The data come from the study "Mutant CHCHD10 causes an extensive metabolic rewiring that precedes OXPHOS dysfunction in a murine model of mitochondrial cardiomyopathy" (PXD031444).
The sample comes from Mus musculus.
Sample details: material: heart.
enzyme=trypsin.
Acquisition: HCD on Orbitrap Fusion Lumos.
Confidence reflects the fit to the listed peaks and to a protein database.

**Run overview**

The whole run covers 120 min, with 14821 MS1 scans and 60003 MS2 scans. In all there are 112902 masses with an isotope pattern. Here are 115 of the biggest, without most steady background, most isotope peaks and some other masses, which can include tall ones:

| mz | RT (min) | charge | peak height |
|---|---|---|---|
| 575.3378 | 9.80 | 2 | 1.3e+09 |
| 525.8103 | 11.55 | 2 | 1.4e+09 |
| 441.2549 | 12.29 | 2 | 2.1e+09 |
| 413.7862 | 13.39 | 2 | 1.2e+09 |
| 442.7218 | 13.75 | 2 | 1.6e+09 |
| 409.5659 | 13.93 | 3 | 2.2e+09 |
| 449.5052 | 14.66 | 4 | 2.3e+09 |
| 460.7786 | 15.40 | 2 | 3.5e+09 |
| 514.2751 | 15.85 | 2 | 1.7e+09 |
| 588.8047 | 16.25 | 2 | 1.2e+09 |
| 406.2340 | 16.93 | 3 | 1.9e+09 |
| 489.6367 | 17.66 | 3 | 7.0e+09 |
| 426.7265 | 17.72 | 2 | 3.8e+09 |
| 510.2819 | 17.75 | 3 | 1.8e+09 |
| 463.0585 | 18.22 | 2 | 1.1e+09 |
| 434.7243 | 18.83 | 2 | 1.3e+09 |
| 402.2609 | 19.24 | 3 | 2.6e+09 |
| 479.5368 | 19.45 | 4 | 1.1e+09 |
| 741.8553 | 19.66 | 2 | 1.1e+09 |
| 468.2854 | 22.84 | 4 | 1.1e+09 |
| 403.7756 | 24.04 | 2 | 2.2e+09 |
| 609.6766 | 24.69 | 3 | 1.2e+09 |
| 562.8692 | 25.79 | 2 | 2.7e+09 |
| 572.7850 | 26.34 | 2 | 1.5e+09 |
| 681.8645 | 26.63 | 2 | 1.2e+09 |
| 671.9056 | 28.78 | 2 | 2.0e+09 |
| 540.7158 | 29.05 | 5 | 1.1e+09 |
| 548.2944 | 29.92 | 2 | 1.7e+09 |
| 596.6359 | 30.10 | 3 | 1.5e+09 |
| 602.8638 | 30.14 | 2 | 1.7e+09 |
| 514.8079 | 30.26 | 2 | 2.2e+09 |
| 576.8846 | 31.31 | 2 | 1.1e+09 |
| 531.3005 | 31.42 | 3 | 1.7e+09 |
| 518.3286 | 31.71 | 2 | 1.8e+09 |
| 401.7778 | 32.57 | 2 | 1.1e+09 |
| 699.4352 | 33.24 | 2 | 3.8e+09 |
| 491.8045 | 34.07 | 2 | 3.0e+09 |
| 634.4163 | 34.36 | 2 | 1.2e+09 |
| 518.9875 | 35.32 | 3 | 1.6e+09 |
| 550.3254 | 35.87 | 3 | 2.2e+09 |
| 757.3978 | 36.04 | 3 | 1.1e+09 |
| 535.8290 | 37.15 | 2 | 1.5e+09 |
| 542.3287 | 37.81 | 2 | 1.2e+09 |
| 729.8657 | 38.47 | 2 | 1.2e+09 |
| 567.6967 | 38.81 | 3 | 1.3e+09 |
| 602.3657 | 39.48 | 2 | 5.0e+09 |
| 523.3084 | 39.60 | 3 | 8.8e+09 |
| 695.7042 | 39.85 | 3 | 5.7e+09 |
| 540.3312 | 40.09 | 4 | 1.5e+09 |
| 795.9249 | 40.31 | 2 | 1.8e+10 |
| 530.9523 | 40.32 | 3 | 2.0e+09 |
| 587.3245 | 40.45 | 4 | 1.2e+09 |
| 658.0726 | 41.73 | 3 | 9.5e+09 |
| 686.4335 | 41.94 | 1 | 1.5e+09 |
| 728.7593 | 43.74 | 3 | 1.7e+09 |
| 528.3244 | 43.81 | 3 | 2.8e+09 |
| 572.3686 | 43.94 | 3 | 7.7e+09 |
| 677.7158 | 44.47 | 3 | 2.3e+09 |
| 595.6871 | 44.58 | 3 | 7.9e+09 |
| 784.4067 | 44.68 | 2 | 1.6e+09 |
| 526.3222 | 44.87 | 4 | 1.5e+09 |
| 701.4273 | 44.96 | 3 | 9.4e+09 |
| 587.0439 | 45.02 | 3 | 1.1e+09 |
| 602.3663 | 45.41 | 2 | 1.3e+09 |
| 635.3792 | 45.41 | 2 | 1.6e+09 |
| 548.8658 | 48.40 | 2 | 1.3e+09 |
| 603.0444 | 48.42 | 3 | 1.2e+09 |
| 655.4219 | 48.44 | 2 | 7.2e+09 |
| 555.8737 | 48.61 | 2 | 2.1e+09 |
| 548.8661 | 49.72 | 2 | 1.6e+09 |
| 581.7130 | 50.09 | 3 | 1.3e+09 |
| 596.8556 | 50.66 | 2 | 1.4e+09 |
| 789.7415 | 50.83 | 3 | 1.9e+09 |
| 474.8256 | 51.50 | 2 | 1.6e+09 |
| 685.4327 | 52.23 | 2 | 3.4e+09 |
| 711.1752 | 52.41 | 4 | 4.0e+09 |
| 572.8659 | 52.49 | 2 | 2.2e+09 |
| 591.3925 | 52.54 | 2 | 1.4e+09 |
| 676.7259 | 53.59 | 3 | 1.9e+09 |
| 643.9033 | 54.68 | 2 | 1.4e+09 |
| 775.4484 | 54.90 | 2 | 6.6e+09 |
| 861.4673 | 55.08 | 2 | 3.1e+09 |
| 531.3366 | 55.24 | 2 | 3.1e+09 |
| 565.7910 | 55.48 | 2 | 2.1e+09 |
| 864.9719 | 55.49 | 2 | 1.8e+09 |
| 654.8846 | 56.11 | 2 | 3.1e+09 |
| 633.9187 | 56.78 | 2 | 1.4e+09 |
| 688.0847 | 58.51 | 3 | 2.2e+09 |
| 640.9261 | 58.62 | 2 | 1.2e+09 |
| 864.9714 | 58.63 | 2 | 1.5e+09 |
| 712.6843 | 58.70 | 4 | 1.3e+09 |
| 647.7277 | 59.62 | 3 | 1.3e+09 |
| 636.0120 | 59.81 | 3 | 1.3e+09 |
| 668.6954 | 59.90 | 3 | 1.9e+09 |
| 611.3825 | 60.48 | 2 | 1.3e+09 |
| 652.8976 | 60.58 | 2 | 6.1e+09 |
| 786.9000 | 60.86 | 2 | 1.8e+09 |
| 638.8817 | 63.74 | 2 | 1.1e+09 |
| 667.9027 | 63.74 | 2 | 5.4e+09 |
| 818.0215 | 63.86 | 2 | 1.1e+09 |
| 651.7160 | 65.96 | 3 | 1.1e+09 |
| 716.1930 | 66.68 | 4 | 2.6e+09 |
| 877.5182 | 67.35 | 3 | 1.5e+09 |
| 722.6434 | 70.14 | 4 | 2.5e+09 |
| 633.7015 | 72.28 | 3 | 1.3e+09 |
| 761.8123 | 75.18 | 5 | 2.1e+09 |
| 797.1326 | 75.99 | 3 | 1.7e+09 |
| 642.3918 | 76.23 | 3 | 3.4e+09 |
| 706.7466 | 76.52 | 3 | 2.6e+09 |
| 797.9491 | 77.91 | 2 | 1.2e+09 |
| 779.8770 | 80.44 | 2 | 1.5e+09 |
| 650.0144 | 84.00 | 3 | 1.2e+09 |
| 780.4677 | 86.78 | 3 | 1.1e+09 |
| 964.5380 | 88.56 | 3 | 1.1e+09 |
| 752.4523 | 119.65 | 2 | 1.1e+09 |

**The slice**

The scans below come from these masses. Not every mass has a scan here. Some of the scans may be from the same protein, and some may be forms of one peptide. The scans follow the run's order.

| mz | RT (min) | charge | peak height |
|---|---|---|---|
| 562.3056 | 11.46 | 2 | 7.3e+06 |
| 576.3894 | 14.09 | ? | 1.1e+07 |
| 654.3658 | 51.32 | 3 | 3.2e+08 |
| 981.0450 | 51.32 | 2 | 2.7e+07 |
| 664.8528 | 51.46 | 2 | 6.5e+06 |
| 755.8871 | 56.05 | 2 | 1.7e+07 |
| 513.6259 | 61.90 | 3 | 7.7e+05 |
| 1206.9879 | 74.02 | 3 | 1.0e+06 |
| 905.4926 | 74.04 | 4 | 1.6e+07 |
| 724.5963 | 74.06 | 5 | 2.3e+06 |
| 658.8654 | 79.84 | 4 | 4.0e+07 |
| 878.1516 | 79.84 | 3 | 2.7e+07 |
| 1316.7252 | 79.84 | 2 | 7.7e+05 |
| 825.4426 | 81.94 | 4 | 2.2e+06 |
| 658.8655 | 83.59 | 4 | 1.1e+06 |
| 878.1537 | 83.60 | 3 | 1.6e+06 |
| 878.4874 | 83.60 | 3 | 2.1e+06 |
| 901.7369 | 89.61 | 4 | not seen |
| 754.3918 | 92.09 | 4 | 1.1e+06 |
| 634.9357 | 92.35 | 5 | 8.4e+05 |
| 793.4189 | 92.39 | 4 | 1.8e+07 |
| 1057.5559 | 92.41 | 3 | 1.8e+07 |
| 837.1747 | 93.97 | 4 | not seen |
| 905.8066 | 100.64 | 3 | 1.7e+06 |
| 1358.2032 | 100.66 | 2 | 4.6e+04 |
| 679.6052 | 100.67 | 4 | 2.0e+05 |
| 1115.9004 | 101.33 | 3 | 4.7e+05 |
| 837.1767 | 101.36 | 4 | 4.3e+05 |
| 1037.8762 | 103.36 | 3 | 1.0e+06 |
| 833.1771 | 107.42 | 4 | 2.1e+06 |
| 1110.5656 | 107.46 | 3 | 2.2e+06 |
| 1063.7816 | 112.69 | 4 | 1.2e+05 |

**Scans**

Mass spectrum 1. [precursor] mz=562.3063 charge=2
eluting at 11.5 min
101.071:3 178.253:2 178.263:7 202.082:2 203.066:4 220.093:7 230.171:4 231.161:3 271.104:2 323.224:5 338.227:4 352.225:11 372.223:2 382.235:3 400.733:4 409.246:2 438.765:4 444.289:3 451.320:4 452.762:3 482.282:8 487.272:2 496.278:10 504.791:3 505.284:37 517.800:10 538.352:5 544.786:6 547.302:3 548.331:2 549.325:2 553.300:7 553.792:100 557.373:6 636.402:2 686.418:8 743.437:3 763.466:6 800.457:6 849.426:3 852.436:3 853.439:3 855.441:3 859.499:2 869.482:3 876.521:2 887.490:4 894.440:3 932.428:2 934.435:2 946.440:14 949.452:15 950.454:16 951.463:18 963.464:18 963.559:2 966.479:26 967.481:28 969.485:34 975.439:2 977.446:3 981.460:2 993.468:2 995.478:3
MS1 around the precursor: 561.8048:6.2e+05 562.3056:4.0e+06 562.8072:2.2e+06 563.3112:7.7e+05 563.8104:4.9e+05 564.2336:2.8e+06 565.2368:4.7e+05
Suggested sequence: (tmtpro)-RIEGGSSN (confidence 0.50)
Identified fragments:
mz,ion
220.093,y2
409.246,b5++
452.762,b6++
496.278,b7++
202.082,y2-H2O
203.066,y2-NH3
557.373,b2-NH3
686.418,b3-NH3
743.437,b4-NH3
372.223,b4-NH3++
800.457,b5-NH3
400.733,b5-NH3++
887.490,b6-NH3
487.272,b7-H2O++
553.300,parent-H2O++
553.792,parent-NH3++

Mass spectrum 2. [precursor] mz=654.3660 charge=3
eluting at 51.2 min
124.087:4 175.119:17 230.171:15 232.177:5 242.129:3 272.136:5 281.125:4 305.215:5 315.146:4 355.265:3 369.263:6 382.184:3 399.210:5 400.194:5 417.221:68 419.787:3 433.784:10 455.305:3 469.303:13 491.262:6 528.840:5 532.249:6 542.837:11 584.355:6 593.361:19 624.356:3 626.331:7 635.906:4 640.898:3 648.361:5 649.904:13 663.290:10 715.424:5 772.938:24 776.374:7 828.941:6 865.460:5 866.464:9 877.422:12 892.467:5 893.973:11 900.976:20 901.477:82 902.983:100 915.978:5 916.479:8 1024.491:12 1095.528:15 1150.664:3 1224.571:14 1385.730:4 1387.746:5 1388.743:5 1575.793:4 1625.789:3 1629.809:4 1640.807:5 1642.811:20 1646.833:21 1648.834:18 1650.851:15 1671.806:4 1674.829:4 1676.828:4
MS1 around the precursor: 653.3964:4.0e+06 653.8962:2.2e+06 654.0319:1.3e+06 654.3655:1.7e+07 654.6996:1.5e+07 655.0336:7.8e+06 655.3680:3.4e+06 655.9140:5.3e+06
Suggested sequence: (tmtpro)-K(tmtpro)EAFTIMDQNR (confidence 0.99)
Identified fragments:
mz,ion
175.119,y1
417.221,y3
532.249,y4
663.290,y5
776.374,y6
877.422,y7
1024.491,y8
1095.528,y9
1224.571,y10
369.263,b1++
433.784,b2++
469.303,b3++
542.837,b4++
593.361,b5++
649.904,b6++
715.424,b7++
772.938,b8++
272.136,y2-NH3
399.210,y3-H2O
400.194,y3-NH3
584.355,b5-H2O++
640.898,b6-H2O++
648.361,parent-H2O+++
305.215,tag ion

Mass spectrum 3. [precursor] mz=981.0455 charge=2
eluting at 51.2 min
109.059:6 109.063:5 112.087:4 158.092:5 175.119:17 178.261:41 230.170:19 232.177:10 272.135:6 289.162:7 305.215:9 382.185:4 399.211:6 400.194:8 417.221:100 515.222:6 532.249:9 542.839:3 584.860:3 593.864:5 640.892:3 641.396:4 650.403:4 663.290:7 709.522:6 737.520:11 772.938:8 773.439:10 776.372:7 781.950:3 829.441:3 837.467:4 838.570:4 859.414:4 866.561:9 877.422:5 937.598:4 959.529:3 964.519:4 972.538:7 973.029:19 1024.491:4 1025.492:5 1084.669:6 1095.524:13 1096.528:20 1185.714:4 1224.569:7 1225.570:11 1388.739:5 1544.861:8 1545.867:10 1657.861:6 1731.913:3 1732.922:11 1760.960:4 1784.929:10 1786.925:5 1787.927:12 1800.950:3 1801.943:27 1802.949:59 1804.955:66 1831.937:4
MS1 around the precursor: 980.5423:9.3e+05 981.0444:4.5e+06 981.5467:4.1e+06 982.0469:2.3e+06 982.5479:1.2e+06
Same neutral mass as scan 2, at another charge and at about the same time. The peaks in common include that scan's y3, y4, y5, y6, y7, y8, y9 and y10.
Suggested sequence: (tmtpro)-K(tmtpro)EAFTIMDQNR (confidence 0.99)
Identified fragments:
mz,ion
175.119,y1
289.162,y2
417.221,y3
532.249,y4
663.290,y5
776.372,y6
877.422,y7
1024.491,y8
1095.524,y9
1224.569,y10
737.520,b1
866.561,b2
937.598,b3
1084.669,b4
1185.714,b5
1544.861,b8
772.938,b8++
158.092,y1-NH3
272.135,y2-NH3
399.211,y3-H2O
400.194,y3-NH3
515.222,y4-NH3
859.414,y7-H2O
640.892,b6-H2O++
641.396,b6-NH3++
709.522,a1
838.570,a2
972.538,parent-NH3++
112.087,immonium R-NH3
305.215,tag ion
773.439,b8++ 13C
1025.492,y8 13C
1545.867,b8 13C

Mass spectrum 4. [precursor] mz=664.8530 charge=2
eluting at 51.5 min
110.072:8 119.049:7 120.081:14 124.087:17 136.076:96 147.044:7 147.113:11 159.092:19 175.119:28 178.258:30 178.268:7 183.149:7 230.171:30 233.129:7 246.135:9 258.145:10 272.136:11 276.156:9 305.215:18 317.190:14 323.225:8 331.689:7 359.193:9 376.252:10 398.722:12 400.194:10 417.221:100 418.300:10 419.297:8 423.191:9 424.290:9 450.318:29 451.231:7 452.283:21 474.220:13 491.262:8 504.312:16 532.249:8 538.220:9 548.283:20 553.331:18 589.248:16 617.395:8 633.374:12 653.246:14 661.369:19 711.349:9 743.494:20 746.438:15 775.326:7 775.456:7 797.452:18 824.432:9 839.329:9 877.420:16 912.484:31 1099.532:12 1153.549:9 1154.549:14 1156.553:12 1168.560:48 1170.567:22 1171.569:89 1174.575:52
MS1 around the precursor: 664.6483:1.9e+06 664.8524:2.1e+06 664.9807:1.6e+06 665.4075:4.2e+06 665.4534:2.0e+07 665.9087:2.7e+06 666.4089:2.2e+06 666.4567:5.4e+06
Compared with scan 2, this peptide measures about 632.38 Da lighter. Shared peaks include scan 2's y1, y3, y4 and y7.
Suggested sequence: (tmtpro)-FTIMDQNR (confidence 0.95)
Identified fragments:
mz,ion
175.119,y1
417.221,y3
532.249,y4
877.420,y7
452.283,b1
553.331,b2
797.452,b4
912.484,b5
272.136,y2-NH3
400.194,y3-NH3
424.290,a1
120.081,immonium F
305.215,tag ion

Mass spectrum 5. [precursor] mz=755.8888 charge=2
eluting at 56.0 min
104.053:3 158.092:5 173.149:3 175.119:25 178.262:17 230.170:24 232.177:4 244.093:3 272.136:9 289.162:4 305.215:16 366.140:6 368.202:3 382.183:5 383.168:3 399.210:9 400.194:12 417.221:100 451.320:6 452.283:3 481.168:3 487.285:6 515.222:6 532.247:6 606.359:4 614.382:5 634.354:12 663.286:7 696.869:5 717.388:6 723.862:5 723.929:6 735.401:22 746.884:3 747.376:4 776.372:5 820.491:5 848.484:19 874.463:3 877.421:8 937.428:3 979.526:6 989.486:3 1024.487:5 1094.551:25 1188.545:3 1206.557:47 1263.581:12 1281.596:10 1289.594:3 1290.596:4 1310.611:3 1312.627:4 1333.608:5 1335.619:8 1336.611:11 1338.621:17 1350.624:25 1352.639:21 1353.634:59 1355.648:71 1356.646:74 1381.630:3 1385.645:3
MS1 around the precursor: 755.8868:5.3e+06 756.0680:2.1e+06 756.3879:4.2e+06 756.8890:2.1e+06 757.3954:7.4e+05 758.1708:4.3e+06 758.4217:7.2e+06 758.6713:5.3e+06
Compared with scan 4, this peptide measures about 182.07 Da heavier. The peaks in common include that scan's y1, y3, y4 and y7. Shifted by that mass: that scan's b1 to 634.354 (b3 here), b2 to 735.401 (b4 here), b4 to 979.526 (b6 here), b5 to 1094.551 (b7 here).
Suggested sequence: (tmtpro)-E(-h2o)AFTIMDQNR (confidence 0.90)
Identified fragments:
mz,ion
175.119,y1
289.162,y2
417.221,y3
532.247,y4
663.286,y5
776.372,y6
877.421,y7
1024.487,y8
487.285,b2
634.354,b3
735.401,b4
848.484,b5
979.526,b6
1094.551,b7
158.092,y1-NH3
272.136,y2-NH3
399.210,y3-H2O
400.194,y3-NH3
515.222,y4-NH3
717.388,b4-H2O
606.359,a3
820.491,a5
746.884,parent-H2O++
747.376,parent-NH3++
104.053,immonium M
305.215,tag ion

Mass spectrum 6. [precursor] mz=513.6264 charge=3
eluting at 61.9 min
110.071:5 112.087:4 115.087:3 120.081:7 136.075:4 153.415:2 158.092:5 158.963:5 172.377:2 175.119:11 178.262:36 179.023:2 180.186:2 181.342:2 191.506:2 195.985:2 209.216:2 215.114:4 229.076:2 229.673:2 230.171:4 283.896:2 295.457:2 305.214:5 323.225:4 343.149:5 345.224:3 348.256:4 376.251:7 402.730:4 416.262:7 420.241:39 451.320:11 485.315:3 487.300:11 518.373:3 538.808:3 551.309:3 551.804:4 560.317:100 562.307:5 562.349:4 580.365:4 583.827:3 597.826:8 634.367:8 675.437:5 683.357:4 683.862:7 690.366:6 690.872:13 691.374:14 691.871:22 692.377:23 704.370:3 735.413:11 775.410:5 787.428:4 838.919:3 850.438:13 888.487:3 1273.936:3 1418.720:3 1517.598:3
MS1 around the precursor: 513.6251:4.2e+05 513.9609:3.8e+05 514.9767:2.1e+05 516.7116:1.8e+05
Suggested sequence: (tmtpro)-DLRDTFAALGR (confidence 0.99)
Identified fragments:
mz,ion
175.119,y1
345.224,y3
416.262,y4
487.300,y5
634.367,y6
735.413,y7
850.438,y8
560.317,y10++
420.241,b1
402.730,b4++
562.307,b7++
597.826,b8++
158.092,y1-NH3
215.114,y2-NH3
551.309,y10-H2O++
551.804,y10-NH3++
787.428,b4-NH3
112.087,immonium R-NH3
120.081,immonium F
305.214,tag ion

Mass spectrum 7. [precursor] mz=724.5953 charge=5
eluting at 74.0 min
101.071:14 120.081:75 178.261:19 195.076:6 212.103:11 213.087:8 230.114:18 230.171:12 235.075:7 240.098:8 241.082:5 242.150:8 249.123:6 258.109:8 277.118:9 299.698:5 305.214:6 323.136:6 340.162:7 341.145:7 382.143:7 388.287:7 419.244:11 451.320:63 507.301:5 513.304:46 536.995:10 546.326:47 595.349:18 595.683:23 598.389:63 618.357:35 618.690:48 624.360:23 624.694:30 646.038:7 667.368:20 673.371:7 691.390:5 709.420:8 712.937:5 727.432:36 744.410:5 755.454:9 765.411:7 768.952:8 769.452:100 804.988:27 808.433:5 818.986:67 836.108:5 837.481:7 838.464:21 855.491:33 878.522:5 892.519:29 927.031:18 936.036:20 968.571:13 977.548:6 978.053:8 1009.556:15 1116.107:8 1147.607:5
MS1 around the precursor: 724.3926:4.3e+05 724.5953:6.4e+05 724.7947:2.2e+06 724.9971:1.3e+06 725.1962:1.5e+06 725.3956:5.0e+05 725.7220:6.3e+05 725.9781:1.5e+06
Suggested sequence: (tmtpro)-K(tmtpro)RIEGGSSNVFSM(ox)FEQTQIQEFK(tmtpro) (confidence 0.99)
Identified fragments:
mz,ion
451.320,y1
598.389,y2
299.698,y2++
727.432,y3
855.491,y4
968.571,y5
769.452,b9++
513.304,b9+++
818.986,b10++
546.326,b10+++
892.519,b11++
595.349,b11+++
936.036,b12++
624.360,b12+++
1009.556,b13++
673.371,b13+++
1147.607,b15++
765.411,b15+++
709.420,y3-H2O
837.481,y4-H2O
838.464,y4-NH3
419.244,y4-H2O++
927.031,b12-H2O++
212.103,int QT-H2O
230.114,int QT
235.075,int SM(ox)
240.098,int EQ-H2O
242.150,int QI
249.123,int FE-CO
258.109,int EQ
277.118,int FE
382.143,int FSM(ox)
101.071,immonium Q
120.081,immonium F
305.214,tag ion
595.683,b11+++ 13C
624.694,b12+++ 13C

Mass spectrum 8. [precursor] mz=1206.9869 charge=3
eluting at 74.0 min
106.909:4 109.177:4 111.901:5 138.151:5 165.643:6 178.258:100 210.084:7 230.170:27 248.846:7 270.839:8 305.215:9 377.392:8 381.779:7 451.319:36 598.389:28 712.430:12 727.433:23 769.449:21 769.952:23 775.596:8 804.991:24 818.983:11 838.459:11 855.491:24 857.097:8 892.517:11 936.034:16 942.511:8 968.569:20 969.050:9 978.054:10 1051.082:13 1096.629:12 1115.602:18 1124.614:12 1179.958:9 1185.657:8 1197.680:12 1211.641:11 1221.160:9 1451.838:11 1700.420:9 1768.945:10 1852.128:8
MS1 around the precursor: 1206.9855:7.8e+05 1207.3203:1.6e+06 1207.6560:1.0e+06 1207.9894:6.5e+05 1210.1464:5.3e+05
Same neutral mass as scan 7, in a different charge state and at about the same time. The peaks in common include that scan's b10++, b11++, b12++, y1, y2, y3, y4 and y5.
Suggested sequence: (tmtpro)-K(tmtpro)RIEGGSSNVFSM(ox)FEQTQIQEFK(tmtpro) (confidence 0.99)
Identified fragments:
mz,ion
451.319,y1
598.389,y2
727.433,y3
855.491,y4
968.569,y5
1096.629,y6
1197.680,y7
712.430,b8++
769.449,b9++
818.983,b10++
892.517,b11++
936.034,b12++
1211.641,b16++
838.459,y4-NH3
1185.657,parent-CH4SO+++
305.215,tag ion
769.952,b9++ 13C

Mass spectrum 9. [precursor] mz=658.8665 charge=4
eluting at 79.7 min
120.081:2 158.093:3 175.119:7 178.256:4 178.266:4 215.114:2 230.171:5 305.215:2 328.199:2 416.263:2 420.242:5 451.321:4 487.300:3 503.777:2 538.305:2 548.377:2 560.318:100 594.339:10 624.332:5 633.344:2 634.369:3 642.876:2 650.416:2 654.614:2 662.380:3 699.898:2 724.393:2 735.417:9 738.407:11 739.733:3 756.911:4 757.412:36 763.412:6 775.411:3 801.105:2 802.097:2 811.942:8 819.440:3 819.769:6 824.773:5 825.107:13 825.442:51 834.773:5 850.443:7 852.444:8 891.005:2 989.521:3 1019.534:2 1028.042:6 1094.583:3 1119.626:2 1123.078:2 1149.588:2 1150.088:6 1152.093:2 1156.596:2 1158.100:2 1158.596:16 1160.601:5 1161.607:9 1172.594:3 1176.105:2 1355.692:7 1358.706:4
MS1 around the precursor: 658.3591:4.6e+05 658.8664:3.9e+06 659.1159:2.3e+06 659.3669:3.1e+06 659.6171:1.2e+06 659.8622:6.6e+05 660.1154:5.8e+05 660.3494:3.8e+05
Compared with scan 6, the neutral mass is about 1093.58 Da heavier. Recurring here: scan 6's b1, y1, y4, y5, y6, y7, y8 and y10++.
Suggested sequence: (tmtpro)-DGFIDK(tmtpro)NDLRDTFAALGR (confidence 0.99)
Identified fragments:
mz,ion
175.119,y1
416.263,y4
487.300,y5
634.369,y6
735.417,y7
850.443,y8
503.777,y9++
1119.626,y10
560.318,y10++
891.005,y13++
594.339,y13+++
738.407,y17+++
420.242,b1
624.332,b3
852.444,b5
642.876,b6++
699.898,b7++
757.412,b8++
633.344,b11+++
739.733,b14+++
763.412,b15+++
801.105,b16+++
158.093,y1-NH3
215.114,y2-NH3
328.199,y3-NH3
989.521,y9-NH3
654.614,parent-NH3++++
662.380,int DK(tmtpro)N
120.081,immonium F
305.215,tag ion

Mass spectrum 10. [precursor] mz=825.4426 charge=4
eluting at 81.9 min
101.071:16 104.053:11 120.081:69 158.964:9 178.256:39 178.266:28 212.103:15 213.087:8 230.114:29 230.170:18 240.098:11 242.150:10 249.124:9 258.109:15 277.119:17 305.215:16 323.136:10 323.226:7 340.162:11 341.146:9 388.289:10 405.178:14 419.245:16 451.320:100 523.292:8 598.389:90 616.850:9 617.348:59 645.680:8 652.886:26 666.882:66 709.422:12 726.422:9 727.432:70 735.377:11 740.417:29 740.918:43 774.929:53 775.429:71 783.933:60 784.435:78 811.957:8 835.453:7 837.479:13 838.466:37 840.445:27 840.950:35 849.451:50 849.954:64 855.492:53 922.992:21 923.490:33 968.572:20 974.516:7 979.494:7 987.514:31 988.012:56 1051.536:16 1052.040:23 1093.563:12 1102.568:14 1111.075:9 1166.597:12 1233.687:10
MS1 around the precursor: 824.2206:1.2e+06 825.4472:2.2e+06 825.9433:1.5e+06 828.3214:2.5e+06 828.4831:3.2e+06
Compared with scan 8, the neutral mass is about 320.20 Da lighter. Shared peaks include that scan's y1, y2, y3, y4 and y5. Shifted by that mass, divided by the ion's charge: that scan's b16++ to 1051.536.
Suggested sequence: K(tmtpro)RIEGGSSNVFSMFEQTQIQEFK(tmtpro) (confidence 0.95)
Identified fragments:
mz,ion
451.320,y1
598.389,y2
727.432,y3
855.492,y4
968.572,y5
1233.687,b9
617.348,b9++
666.882,b10++
740.417,b11++
783.933,b12++
849.451,b13++
922.992,b14++
987.514,b15++
1051.536,b16++
709.422,y3-H2O
837.479,y4-H2O
838.466,y4-NH3
419.245,y4-H2O++
774.929,b12-H2O++
840.445,b13-H2O++
212.103,int QT-H2O
230.114,int QT
240.098,int EQ-H2O
242.150,int QI
249.124,int FE-CO
258.109,int EQ
277.119,int FE
405.178,int FEQ
101.071,immonium Q
104.053,immonium M
120.081,immonium F
305.215,tag ion
740.918,b11++ 13C
775.429,b12-H2O++ 13C
784.435,b12++ 13C
840.950,b13-H2O++ 13C
849.954,b13++ 13C
923.490,b14++ 13C
988.012,b15++ 13C
1052.040,b16++ 13C

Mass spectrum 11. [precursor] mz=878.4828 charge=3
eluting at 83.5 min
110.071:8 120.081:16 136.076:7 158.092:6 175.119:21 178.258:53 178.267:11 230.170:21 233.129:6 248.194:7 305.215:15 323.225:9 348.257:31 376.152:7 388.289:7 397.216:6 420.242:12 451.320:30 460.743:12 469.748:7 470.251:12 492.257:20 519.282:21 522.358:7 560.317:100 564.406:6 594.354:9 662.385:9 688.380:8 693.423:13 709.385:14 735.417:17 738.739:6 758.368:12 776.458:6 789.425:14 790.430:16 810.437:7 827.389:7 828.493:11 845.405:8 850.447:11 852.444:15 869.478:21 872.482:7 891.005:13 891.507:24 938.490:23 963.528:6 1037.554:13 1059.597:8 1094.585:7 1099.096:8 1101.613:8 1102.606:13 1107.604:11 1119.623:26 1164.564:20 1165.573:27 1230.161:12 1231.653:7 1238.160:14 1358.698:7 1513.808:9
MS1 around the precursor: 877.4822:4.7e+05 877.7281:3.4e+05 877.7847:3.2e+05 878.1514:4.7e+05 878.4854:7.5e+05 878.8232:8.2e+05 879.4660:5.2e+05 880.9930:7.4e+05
Suggested sequence: (tmtpro)-DGFIDK(tmtpro)NDLRDTFAALGR with an M+1 precursor (confidence 0.85)
Identified fragments:
mz,ion
175.119,y1
735.417,y7
850.447,y8
1119.623,y10
560.317,y10++
891.005,y13++
420.242,b1
852.444,b5
1513.808,b8
158.092,y1-NH3
1101.613,y10-H2O
1102.606,y10-NH3
872.482,parent-NH3+++
662.385,int DK(tmtpro)N
120.081,immonium F
305.215,tag ion
891.507,y13++ 13C

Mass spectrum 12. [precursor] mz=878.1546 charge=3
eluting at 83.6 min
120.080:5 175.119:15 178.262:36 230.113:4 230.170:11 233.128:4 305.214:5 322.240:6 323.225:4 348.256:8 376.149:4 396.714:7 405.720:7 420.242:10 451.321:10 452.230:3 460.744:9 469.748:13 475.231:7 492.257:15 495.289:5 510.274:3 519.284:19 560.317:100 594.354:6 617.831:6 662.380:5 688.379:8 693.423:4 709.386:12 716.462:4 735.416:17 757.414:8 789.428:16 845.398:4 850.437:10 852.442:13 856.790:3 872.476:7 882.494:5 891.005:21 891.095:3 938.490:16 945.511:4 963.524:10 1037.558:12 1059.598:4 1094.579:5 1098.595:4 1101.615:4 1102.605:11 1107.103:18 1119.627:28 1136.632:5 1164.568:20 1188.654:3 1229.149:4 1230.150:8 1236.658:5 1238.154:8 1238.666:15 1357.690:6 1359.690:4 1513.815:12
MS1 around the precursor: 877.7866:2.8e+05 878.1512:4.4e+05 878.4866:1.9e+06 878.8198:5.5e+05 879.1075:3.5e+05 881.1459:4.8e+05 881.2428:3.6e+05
The same neutral mass as scan 9, in a different charge state, but 4 min later. Recurring here: scan 9's b5, b8++, y1, y7, y8, y10, y10++ and y13++.
Suggested sequence: (tmtpro)-DGFIDK(tmtpro)NDLRDTFAALGR (confidence 0.90)
Identified fragments:
mz,ion
175.119,y1
735.416,y7
850.437,y8
1119.627,y10
560.317,y10++
617.831,y11++
891.005,y13++
1107.103,y17++
420.242,b1
852.442,b5
1513.815,b8
757.414,b8++
1101.615,y10-H2O
1102.605,y10-NH3
882.494,y13-NH3++
1098.595,y17-NH3++
872.476,parent-NH3+++
662.380,int DK(tmtpro)N
120.080,immonium F
305.214,tag ion

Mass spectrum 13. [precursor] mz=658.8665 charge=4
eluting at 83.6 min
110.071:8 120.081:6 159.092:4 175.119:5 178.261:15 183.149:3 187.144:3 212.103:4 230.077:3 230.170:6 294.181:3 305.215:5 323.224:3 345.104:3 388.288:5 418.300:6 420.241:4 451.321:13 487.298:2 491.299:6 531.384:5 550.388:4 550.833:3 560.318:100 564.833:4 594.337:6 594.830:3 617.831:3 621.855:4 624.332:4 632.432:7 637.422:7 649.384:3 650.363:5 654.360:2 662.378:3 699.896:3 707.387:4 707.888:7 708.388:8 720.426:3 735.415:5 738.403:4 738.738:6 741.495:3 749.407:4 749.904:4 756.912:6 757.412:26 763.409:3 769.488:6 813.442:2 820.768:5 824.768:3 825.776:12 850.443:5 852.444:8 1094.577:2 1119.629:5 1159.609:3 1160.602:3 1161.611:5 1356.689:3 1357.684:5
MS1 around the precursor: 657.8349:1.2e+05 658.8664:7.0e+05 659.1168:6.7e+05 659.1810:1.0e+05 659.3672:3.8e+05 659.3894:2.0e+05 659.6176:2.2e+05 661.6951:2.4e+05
The same precursor as scan 9, but 4 min later. The peaks in common include that scan's y1, y5, y7, y8, y10, y10++, y13+++ and y17+++.
Suggested sequence: (tmtpro)-DGFIDK(tmtpro)NDLRDTFAALGR (confidence 0.99)
Identified fragments:
mz,ion
175.119,y1
487.298,y5
735.415,y7
850.443,y8
1119.629,y10
560.318,y10++
617.831,y11++
594.337,y13+++
738.403,y17+++
420.241,b1
624.332,b3
852.444,b5
699.896,b7++
757.412,b8++
763.409,b15+++
654.360,parent-H2O++++
230.077,int ND
662.378,int DK(tmtpro)N
120.081,immonium F
305.215,tag ion
738.738,y17+++ 13C

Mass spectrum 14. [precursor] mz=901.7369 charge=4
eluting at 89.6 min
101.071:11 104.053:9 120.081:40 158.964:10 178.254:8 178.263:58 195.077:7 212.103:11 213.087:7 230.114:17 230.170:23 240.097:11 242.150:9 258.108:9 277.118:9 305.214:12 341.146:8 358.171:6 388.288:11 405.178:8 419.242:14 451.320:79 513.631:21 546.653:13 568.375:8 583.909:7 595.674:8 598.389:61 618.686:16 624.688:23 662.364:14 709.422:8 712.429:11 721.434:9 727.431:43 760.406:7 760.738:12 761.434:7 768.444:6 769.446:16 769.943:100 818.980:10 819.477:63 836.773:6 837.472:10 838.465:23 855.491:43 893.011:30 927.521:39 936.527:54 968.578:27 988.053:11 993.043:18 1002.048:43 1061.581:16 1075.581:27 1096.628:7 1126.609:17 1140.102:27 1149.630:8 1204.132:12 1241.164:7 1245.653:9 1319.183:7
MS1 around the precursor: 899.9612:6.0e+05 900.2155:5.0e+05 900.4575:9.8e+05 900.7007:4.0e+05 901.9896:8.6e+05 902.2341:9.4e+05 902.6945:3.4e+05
Relative to scan 10, this peptide measures about 305.18 Da heavier. Recurring here: that scan's y1, y2, y3, y4 and y5. Moved by the same mass, divided by the ion's charge: that scan's b9++ to 769.943, b10++ to 819.477, b11++ to 893.011, b12++ to 936.527, b13++ to 1002.048.
Suggested sequence: (tmtpro)-K(tmtpro)RIEGGSSN(deam)VFSMFEQTQIQEFK(tmtpro) (confidence 0.98)
Identified fragments:
mz,ion
451.320,y1
598.389,y2
727.431,y3
855.491,y4
968.578,y5
1096.628,y6
568.375,b4++
712.429,b8++
769.943,b9++
513.631,b9+++
819.477,b10++
546.653,b10+++
893.011,b11++
595.674,b11+++
936.527,b12++
624.688,b12+++
1002.048,b13++
1075.581,b14++
1140.102,b15++
760.406,b15+++
1204.132,b16++
836.773,b17+++
709.422,y3-H2O
837.472,y4-H2O
838.465,y4-NH3
419.242,y4-H2O++
761.434,b9-NH3++
927.521,b12-H2O++
993.043,b13-H2O++
1245.653,b17-H2O++
212.103,int QT-H2O
230.114,int QT
240.097,int EQ-H2O
242.150,int QI
258.108,int EQ
277.118,int FE
358.171,int QTQ
405.178,int FEQ
101.071,immonium Q
104.053,immonium M
120.081,immonium F
305.214,tag ion
760.738,b15+++ 13C

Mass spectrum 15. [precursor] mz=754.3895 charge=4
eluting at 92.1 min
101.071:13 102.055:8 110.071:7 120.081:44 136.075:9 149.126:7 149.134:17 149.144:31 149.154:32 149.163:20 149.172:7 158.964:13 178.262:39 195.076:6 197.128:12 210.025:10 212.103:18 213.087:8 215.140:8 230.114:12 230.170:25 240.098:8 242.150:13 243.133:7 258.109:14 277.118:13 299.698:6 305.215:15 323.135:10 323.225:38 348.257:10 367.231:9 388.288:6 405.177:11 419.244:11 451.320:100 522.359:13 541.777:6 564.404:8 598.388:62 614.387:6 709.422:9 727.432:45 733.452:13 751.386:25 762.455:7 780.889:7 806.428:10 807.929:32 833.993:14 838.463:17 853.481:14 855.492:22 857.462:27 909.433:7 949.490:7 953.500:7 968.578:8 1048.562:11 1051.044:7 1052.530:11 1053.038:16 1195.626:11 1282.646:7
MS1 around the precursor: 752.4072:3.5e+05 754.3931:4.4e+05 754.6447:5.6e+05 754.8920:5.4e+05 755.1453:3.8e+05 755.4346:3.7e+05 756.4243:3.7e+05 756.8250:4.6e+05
Relative to scan 10, the neutral mass is about 284.21 Da lighter. Shared peaks include scan 10's y1, y2, y3, y4 and y5. Moved by the same mass: that scan's b9 to 949.490 (b7 here).
Suggested sequence: (tmtpro)-IEGGSSNVFSMFEQTQIQEFK(tmtpro) (confidence 0.90)
Identified fragments:
mz,ion
451.320,y1
598.388,y2
299.698,y2++
727.432,y3
855.492,y4
968.578,y5
949.490,b7
1048.562,b8
1195.626,b9
709.422,y3-H2O
838.463,y4-NH3
419.244,y4-H2O++
405.177,int FEQ
101.071,immonium Q
102.055,immonium E
120.081,immonium F
305.215,tag ion

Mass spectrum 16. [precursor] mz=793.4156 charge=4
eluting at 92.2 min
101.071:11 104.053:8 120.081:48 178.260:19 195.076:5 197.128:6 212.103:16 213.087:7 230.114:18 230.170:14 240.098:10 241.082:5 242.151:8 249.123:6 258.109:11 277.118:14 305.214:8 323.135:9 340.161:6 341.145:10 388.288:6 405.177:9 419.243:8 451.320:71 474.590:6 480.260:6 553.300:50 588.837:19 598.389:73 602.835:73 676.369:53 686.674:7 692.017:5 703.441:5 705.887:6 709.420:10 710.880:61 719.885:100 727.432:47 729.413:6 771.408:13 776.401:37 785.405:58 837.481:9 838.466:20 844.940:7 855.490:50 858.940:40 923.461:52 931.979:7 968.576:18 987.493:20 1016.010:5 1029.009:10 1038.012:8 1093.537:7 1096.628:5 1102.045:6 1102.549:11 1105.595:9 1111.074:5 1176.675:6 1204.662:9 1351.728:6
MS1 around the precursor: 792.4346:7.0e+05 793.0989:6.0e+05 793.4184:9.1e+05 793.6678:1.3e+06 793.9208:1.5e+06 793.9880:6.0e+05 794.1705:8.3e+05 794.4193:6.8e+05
Relative to scan 10, the neutral mass is about 128.11 Da lighter. Recurring here: that scan's y1, y2, y3, y4 and y5. Shifted by that mass, divided by the ion's charge: that scan's b9 to 1105.595 (b8 here), b9++ to 553.300 (b8++ here), b10++ to 602.835 (b9++ here), b11++ to 676.369 (b10++ here), b12++ to 719.885 (b11++ here).
Suggested sequence: (tmtpro)-RIEGGSSNVFSMFEQTQIQEFK(tmtpro) (confidence 0.99)
Identified fragments:
mz,ion
451.320,y1
598.389,y2
727.432,y3
855.490,y4
968.576,y5
1096.628,y6
703.441,b3
1105.595,b8
553.300,b8++
1204.662,b9
602.835,b9++
1351.728,b10
676.369,b10++
719.885,b11++
785.405,b12++
858.940,b13++
923.461,b14++
987.493,b15++
1038.012,b16++
1102.045,b17++
709.420,y3-H2O
837.481,y4-H2O
838.466,y4-NH3
419.243,y4-H2O++
710.880,b11-H2O++
776.401,b12-H2O++
1029.009,b16-H2O++
1093.537,b17-NH3++
212.103,int QT-H2O
230.114,int QT
240.098,int EQ-H2O
242.151,int QI
249.123,int FE-CO
258.109,int EQ
277.118,int FE
405.177,int FEQ
101.071,immonium Q
104.053,immonium M
120.081,immonium F
305.214,tag ion
1102.549,b17++ 13C

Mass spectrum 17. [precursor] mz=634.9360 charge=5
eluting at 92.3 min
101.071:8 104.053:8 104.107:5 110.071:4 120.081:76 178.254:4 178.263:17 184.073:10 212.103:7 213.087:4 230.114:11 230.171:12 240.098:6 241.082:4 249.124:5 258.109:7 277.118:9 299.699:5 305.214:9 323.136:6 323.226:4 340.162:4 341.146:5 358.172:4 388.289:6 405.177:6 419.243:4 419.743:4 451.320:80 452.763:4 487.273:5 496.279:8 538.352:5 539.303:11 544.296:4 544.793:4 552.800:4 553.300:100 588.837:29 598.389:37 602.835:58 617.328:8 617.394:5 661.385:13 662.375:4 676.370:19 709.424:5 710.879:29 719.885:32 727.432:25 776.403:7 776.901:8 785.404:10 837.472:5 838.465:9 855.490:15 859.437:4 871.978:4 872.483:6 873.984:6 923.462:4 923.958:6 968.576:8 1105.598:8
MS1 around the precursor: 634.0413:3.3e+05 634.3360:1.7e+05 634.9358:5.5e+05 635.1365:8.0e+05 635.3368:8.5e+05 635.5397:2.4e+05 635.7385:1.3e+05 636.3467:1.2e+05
Same neutral mass as scan 16, at another charge and at about the same time. Recurring here: that scan's b11++, b12++, b14++, y1, y2, y3, y4 and y5.
Suggested sequence: (tmtpro)-RIEGGSSNVFSMFEQTQIQEFK(tmtpro) (confidence 0.99)
Identified fragments:
mz,ion
451.320,y1
598.389,y2
299.699,y2++
727.432,y3
855.490,y4
968.576,y5
452.763,b6++
496.279,b7++
1105.598,b8
553.300,b8++
602.835,b9++
676.370,b10++
719.885,b11++
785.404,b12++
923.462,b14++
709.424,y3-H2O
837.472,y4-H2O
838.465,y4-NH3
419.243,y4-H2O++
487.273,b7-H2O++
544.296,b8-H2O++
544.793,b8-NH3++
710.879,b11-H2O++
776.403,b12-H2O++
212.103,int QT-H2O
230.114,int QT
240.098,int EQ-H2O
249.124,int FE-CO
258.109,int EQ
277.118,int FE
340.162,int QTQ-H2O
358.172,int QTQ
405.177,int FEQ
101.071,immonium Q
104.053,immonium M
120.081,immonium F
305.214,tag ion
419.743,y4-H2O++ 13C
776.901,b12-H2O++ 13C
923.958,b14++ 13C

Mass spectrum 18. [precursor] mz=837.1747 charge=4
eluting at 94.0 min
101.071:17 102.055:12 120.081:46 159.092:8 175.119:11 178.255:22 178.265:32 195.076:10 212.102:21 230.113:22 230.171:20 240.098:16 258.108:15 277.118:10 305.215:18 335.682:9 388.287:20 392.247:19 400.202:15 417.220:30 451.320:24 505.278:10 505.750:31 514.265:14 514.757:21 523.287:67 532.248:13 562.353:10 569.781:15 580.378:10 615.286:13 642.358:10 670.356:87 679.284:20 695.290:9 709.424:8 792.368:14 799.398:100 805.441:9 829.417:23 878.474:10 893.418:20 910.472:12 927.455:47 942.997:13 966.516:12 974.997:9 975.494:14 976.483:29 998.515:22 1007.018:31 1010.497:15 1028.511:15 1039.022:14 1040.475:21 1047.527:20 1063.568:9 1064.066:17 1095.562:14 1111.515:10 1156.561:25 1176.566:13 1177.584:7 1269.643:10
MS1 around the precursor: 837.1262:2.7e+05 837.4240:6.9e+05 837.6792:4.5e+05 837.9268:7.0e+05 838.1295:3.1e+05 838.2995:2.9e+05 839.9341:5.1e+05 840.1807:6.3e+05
Against scan 3, the neutral mass is about 1384.59 Da heavier. The peaks in common include that scan's y1, y3 and y4.
Suggested sequence: (tmtpro)-SMFEQTQIQEFK(tmtpro)EAFTIM(ox)DQNR (confidence 0.99)
Identified fragments:
mz,ion
175.119,y1
417.220,y3
532.248,y4
679.284,y5
792.368,y6
893.418,y7
1040.475,y8
1111.515,y9
910.472,y12++
974.997,y13++
1039.022,y14++
1095.562,y15++
392.247,b1
523.287,b2
670.356,b3
799.398,b4
927.455,b5
1028.511,b6
1156.561,b7
1269.643,b8
615.286,y5-CH4SO
829.417,y7-CH4SO
976.483,y8-CH4SO
1047.527,y9-CH4SO
1176.566,y10-CH4SO
878.474,y12-CH4SO++
942.997,y13-CH4SO++
1007.018,y14-CH4SO++
1063.568,y15-CH4SO++
505.278,b2-H2O
1010.497,b6-H2O
642.358,a3
212.102,int QT-H2O
230.113,int QT
240.098,int EQ-H2O
258.108,int EQ
277.118,int FE
562.353,int K(tmtpro)E
580.378,int FK(tmtpro)
709.424,int EFK(tmtpro)
101.071,immonium Q
102.055,immonium E
120.081,immonium F
305.215,tag ion
975.494,y13++ 13C
1064.066,y15-CH4SO++ 13C

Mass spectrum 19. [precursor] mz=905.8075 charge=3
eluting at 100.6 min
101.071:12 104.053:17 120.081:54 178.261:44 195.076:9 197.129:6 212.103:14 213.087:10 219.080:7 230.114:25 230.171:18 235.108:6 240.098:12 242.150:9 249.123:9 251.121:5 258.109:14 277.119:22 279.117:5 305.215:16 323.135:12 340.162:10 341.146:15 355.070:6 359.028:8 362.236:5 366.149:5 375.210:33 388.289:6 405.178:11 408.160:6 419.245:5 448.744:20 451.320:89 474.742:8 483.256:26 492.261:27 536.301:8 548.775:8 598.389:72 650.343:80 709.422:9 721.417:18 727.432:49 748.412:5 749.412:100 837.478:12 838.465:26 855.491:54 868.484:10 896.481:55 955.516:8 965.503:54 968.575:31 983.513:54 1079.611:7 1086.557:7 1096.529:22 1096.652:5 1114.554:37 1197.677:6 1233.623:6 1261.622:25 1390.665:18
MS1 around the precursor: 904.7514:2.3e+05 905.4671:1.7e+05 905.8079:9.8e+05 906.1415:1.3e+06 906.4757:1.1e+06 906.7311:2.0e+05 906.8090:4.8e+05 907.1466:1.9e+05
Relative to scan 15, the neutral mass is about 299.13 Da lighter. The peaks in common include scan 15's y1, y2, y3, y4 and y5. Shifted by that mass: that scan's b9 to 896.481 (b6 here).
Suggested sequence: (tmtpro)-GSSNVFSMFEQTQIQEFK(tmtpro) (confidence 0.99)
Identified fragments:
mz,ion
451.320,y1
598.389,y2
727.432,y3
855.491,y4
968.575,y5
1197.677,y7
362.236,b1
536.301,b3
650.343,b4
749.412,b5
896.481,b6
983.513,b7
1114.554,b8
1261.622,b9
1390.665,b10
709.422,y3-H2O
837.478,y4-H2O
838.465,y4-NH3
419.245,y4-H2O++
1079.611,y6-NH3
965.503,b7-H2O
721.417,a5
868.484,a6
955.516,a7
1086.557,a8
1233.623,a9
212.103,int QT-H2O
219.080,int SM
230.114,int QT
235.108,int FS
240.098,int EQ-H2O
242.150,int QI
249.123,int FE-CO
251.121,int MF-CO
258.109,int EQ
277.119,int FE
279.117,int MF
366.149,int FSM
405.178,int FEQ
408.160,int MFE
101.071,immonium Q
104.053,immonium M
120.081,immonium F
305.215,tag ion

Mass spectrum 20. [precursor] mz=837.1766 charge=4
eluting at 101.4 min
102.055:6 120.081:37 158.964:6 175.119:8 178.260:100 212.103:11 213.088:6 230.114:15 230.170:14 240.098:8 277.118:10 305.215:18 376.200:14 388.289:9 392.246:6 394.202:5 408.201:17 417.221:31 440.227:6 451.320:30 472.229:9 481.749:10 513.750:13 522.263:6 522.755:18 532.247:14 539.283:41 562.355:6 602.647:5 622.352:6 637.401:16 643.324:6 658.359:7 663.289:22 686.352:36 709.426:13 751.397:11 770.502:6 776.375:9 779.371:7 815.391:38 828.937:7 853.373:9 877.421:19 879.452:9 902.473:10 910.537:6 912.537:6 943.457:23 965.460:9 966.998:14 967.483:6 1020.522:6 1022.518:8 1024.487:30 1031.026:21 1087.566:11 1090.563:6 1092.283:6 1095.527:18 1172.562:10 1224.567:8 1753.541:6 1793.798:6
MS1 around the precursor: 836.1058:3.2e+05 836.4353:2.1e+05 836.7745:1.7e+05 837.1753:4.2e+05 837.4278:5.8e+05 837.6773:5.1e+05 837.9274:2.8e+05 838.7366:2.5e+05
Same precursor as scan 18, but 7 min later. A modification may sit on another residue here, which would move the fragments between the two sites. Recurring here: that scan's b1, y1, y3 and y4.
Suggested sequence: (tmtpro)-SM(ox)FEQTQIQEFK(tmtpro)EAFTIMDQNR (confidence 0.99)
Identified fragments:
mz,ion
175.119,y1
417.221,y3
532.247,y4
663.289,y5
776.375,y6
877.421,y7
1024.487,y8
1095.527,y9
1224.567,y10
828.937,y11++
902.473,y12++
966.998,y13++
1031.026,y14++
1087.566,y15++
392.246,b1
539.283,b2
686.352,b3
815.391,b4
943.457,b5
1172.562,b7
1022.518,y14-NH3++
622.352,b3-CH4SO
751.397,b4-CH4SO
879.452,b5-CH4SO
658.359,a3
212.103,int QT-H2O
230.114,int QT
277.118,int FE
562.355,int K(tmtpro)E
709.426,int EFK(tmtpro)
102.055,immonium E
120.081,immonium F
305.215,tag ion

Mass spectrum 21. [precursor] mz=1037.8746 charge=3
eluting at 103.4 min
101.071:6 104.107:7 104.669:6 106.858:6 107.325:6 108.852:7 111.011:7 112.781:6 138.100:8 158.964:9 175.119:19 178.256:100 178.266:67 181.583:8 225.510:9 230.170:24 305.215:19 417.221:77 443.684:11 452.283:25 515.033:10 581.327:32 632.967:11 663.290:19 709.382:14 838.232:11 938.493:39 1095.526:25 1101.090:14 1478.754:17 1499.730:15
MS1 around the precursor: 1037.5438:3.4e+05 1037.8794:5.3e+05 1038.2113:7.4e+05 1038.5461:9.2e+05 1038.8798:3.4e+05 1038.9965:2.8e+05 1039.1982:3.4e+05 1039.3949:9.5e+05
Against scan 3, this peptide measures about 1150.53 Da heavier. Recurring here: that scan's y1, y3, y5 and y9.
Suggested sequence: (tmtpro)-FEQTQIQEFK(tmtpro)EAFTIMDQNR (confidence 0.90)
Identified fragments:
mz,ion
175.119,y1
417.221,y3
663.290,y5
1095.526,y9
452.283,b1
581.327,b2
709.382,b3
938.493,b5
101.071,immonium Q
305.215,tag ion

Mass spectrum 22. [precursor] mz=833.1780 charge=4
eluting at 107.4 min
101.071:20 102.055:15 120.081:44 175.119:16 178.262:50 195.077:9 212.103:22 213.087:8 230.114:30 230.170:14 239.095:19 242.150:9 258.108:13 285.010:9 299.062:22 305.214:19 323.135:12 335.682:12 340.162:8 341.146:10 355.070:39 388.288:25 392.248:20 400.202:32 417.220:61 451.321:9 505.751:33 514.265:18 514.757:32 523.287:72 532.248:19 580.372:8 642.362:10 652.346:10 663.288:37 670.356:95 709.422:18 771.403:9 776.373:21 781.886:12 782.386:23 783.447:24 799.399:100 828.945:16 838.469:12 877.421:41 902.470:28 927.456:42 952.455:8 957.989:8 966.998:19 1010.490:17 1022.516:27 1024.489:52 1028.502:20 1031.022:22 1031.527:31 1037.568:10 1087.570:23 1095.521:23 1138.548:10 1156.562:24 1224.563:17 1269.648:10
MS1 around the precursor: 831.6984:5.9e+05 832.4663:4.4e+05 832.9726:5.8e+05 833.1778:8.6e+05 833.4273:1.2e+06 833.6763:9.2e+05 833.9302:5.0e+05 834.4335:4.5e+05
Relative to scan 18, this peptide measures about 15.99 Da lighter. The peaks in common include scan 18's b4, b5, b6, b7, b8, y1, y3 and y4. Moved by the same mass: that scan's y5 to 663.288, y6 to 776.373, y7 to 877.421, y8 to 1024.489, y9 to 1095.521.
Suggested sequence: (tmtpro)-SMFEQTQIQEFK(tmtpro)EAFTIMDQNR (confidence 0.99)
Identified fragments:
mz,ion
175.119,y1
417.220,y3
532.248,y4
663.288,y5
776.373,y6
877.421,y7
1024.489,y8
1095.521,y9
1224.563,y10
828.945,y11++
902.470,y12++
966.998,y13++
1031.022,y14++
1087.570,y15++
392.248,b1
523.287,b2
670.356,b3
799.399,b4
927.456,b5
1028.502,b6
1156.562,b7
1269.648,b8
957.989,y13-H2O++
1022.516,y14-NH3++
652.346,b3-H2O
1010.490,b6-H2O
1138.548,b7-H2O
642.362,a3
771.403,a4
212.103,int QT-H2O
230.114,int QT
242.150,int QI
258.108,int EQ
709.422,int EFK(tmtpro)
838.469,int EFK(tmtpro)E
101.071,immonium Q
102.055,immonium E
120.081,immonium F
305.214,tag ion
1031.527,y14++ 13C

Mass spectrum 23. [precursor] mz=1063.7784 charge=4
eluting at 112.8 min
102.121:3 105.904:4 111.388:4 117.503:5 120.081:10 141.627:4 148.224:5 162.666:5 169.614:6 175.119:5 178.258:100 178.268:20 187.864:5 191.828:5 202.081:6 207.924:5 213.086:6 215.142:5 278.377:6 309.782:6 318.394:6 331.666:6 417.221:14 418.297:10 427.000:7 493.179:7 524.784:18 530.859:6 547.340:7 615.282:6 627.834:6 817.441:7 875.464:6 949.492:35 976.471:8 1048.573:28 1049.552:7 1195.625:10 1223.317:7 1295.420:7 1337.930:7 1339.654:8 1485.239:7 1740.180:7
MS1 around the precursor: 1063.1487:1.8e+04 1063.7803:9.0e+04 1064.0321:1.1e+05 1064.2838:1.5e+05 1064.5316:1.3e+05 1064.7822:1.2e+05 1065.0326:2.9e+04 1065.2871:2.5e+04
Relative to scan 15, this peptide measures about 1237.56 Da heavier. Shared peaks include that scan's b7, b8 and b9.
Suggested sequence: (tmtpro)-IEGGSSNVFSM(ox)FEQTQIQEFK(tmtpro)EAFTIM(ox)DQNR (confidence 0.60)
Identified fragments:
mz,ion
175.119,y1
417.221,y3
418.297,b1
547.340,b2
949.492,b7
1048.573,b8
1195.625,b9
615.282,y5-CH4SO
817.441,b6-H2O
202.081,int GGS
120.081,immonium F

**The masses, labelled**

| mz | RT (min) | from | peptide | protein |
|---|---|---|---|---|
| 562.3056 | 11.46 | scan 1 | (tmtpro)-RIEGGSSN (only a guess) | Myl2, if the peptide is right |
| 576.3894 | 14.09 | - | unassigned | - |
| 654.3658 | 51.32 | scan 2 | (tmtpro)-K(tmtpro)EAFTIMDQNR | Myl2 (or a close relative) |
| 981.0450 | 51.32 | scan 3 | (tmtpro)-K(tmtpro)EAFTIMDQNR | Myl2 (or a close relative) |
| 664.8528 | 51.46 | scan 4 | (tmtpro)-FTIMDQNR | Myl2 (or a close relative) |
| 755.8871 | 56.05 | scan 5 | (tmtpro)-E(-h2o)AFTIMDQNR | Myl2 (or a close relative) |
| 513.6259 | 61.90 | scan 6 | (tmtpro)-DLRDTFAALGR | Myl2 (or a close relative) |
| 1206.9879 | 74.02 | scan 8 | (tmtpro)-K(tmtpro)RIEGGSSNVFSM(ox)FEQTQIQEFK(tmtpro) | Myl2 |
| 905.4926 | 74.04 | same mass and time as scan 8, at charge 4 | (tmtpro)-K(tmtpro)RIEGGSSNVFSM(ox)FEQTQIQEFK(tmtpro) | Myl2 |
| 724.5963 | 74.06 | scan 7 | (tmtpro)-K(tmtpro)RIEGGSSNVFSM(ox)FEQTQIQEFK(tmtpro) | Myl2 |
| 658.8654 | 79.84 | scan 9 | (tmtpro)-DGFIDK(tmtpro)NDLRDTFAALGR | Myl2 |
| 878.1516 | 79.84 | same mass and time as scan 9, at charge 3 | (tmtpro)-DGFIDK(tmtpro)NDLRDTFAALGR | Myl2 |
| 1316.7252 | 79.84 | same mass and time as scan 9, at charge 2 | (tmtpro)-DGFIDK(tmtpro)NDLRDTFAALGR | Myl2 |
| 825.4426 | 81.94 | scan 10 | K(tmtpro)RIEGGSSNVFSMFEQTQIQEFK(tmtpro) | Myl2 |
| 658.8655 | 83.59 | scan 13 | (tmtpro)-DGFIDK(tmtpro)NDLRDTFAALGR | Myl2 |
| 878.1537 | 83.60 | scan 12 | (tmtpro)-DGFIDK(tmtpro)NDLRDTFAALGR | Myl2 |
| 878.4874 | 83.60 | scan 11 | (tmtpro)-DGFIDK(tmtpro)NDLRDTFAALGR with an M+1 precursor | Myl2 |
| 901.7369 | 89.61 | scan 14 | (tmtpro)-K(tmtpro)RIEGGSSN(deam)VFSMFEQTQIQEFK(tmtpro) | Myl2 |
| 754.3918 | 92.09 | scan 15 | (tmtpro)-IEGGSSNVFSMFEQTQIQEFK(tmtpro) | Myl2 |
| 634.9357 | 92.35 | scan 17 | (tmtpro)-RIEGGSSNVFSMFEQTQIQEFK(tmtpro) | Myl2 |
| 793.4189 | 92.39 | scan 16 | (tmtpro)-RIEGGSSNVFSMFEQTQIQEFK(tmtpro) | Myl2 |
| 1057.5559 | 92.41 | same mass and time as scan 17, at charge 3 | (tmtpro)-RIEGGSSNVFSMFEQTQIQEFK(tmtpro) | Myl2 |
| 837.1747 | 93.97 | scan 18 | (tmtpro)-SMFEQTQIQEFK(tmtpro)EAFTIM(ox)DQNR | Myl2 |
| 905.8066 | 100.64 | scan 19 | (tmtpro)-GSSNVFSMFEQTQIQEFK(tmtpro) | Myl2 |
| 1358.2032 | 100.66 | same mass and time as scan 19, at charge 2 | (tmtpro)-GSSNVFSMFEQTQIQEFK(tmtpro) | Myl2 |
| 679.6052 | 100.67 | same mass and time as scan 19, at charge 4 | (tmtpro)-GSSNVFSMFEQTQIQEFK(tmtpro) | Myl2 |
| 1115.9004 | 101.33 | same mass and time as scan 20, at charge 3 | (tmtpro)-SM(ox)FEQTQIQEFK(tmtpro)EAFTIMDQNR | Myl2 |
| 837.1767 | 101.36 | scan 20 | (tmtpro)-SM(ox)FEQTQIQEFK(tmtpro)EAFTIMDQNR | Myl2 |
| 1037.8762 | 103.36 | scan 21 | (tmtpro)-FEQTQIQEFK(tmtpro)EAFTIMDQNR | Myl2 |
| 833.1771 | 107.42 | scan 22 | (tmtpro)-SMFEQTQIQEFK(tmtpro)EAFTIMDQNR | Myl2 |
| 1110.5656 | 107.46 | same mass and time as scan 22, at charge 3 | (tmtpro)-SMFEQTQIQEFK(tmtpro)EAFTIMDQNR | Myl2 |
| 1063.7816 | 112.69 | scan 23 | (tmtpro)-IEGGSSNVFSM(ox)FEQTQIQEFK(tmtpro)EAFTIM(ox)DQNR (uncertain) | Myl2, if the peptide is right |

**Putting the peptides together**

- Scans 2, 3, 4, 5, 6, 7, 8, 9, 10, 11, 12, 13, 14, 15, 16, 17, 18, 19, 20, 21 and 22: 11 peptides of Myosin regulatory light chain 2, ventricular/cardiac muscle isoform (Myl2, P51667). These scans cover residues 8-58 of its 166 residues. 4 of the peptides could also come from a close relative. Scans 1 and 23 may belong here too.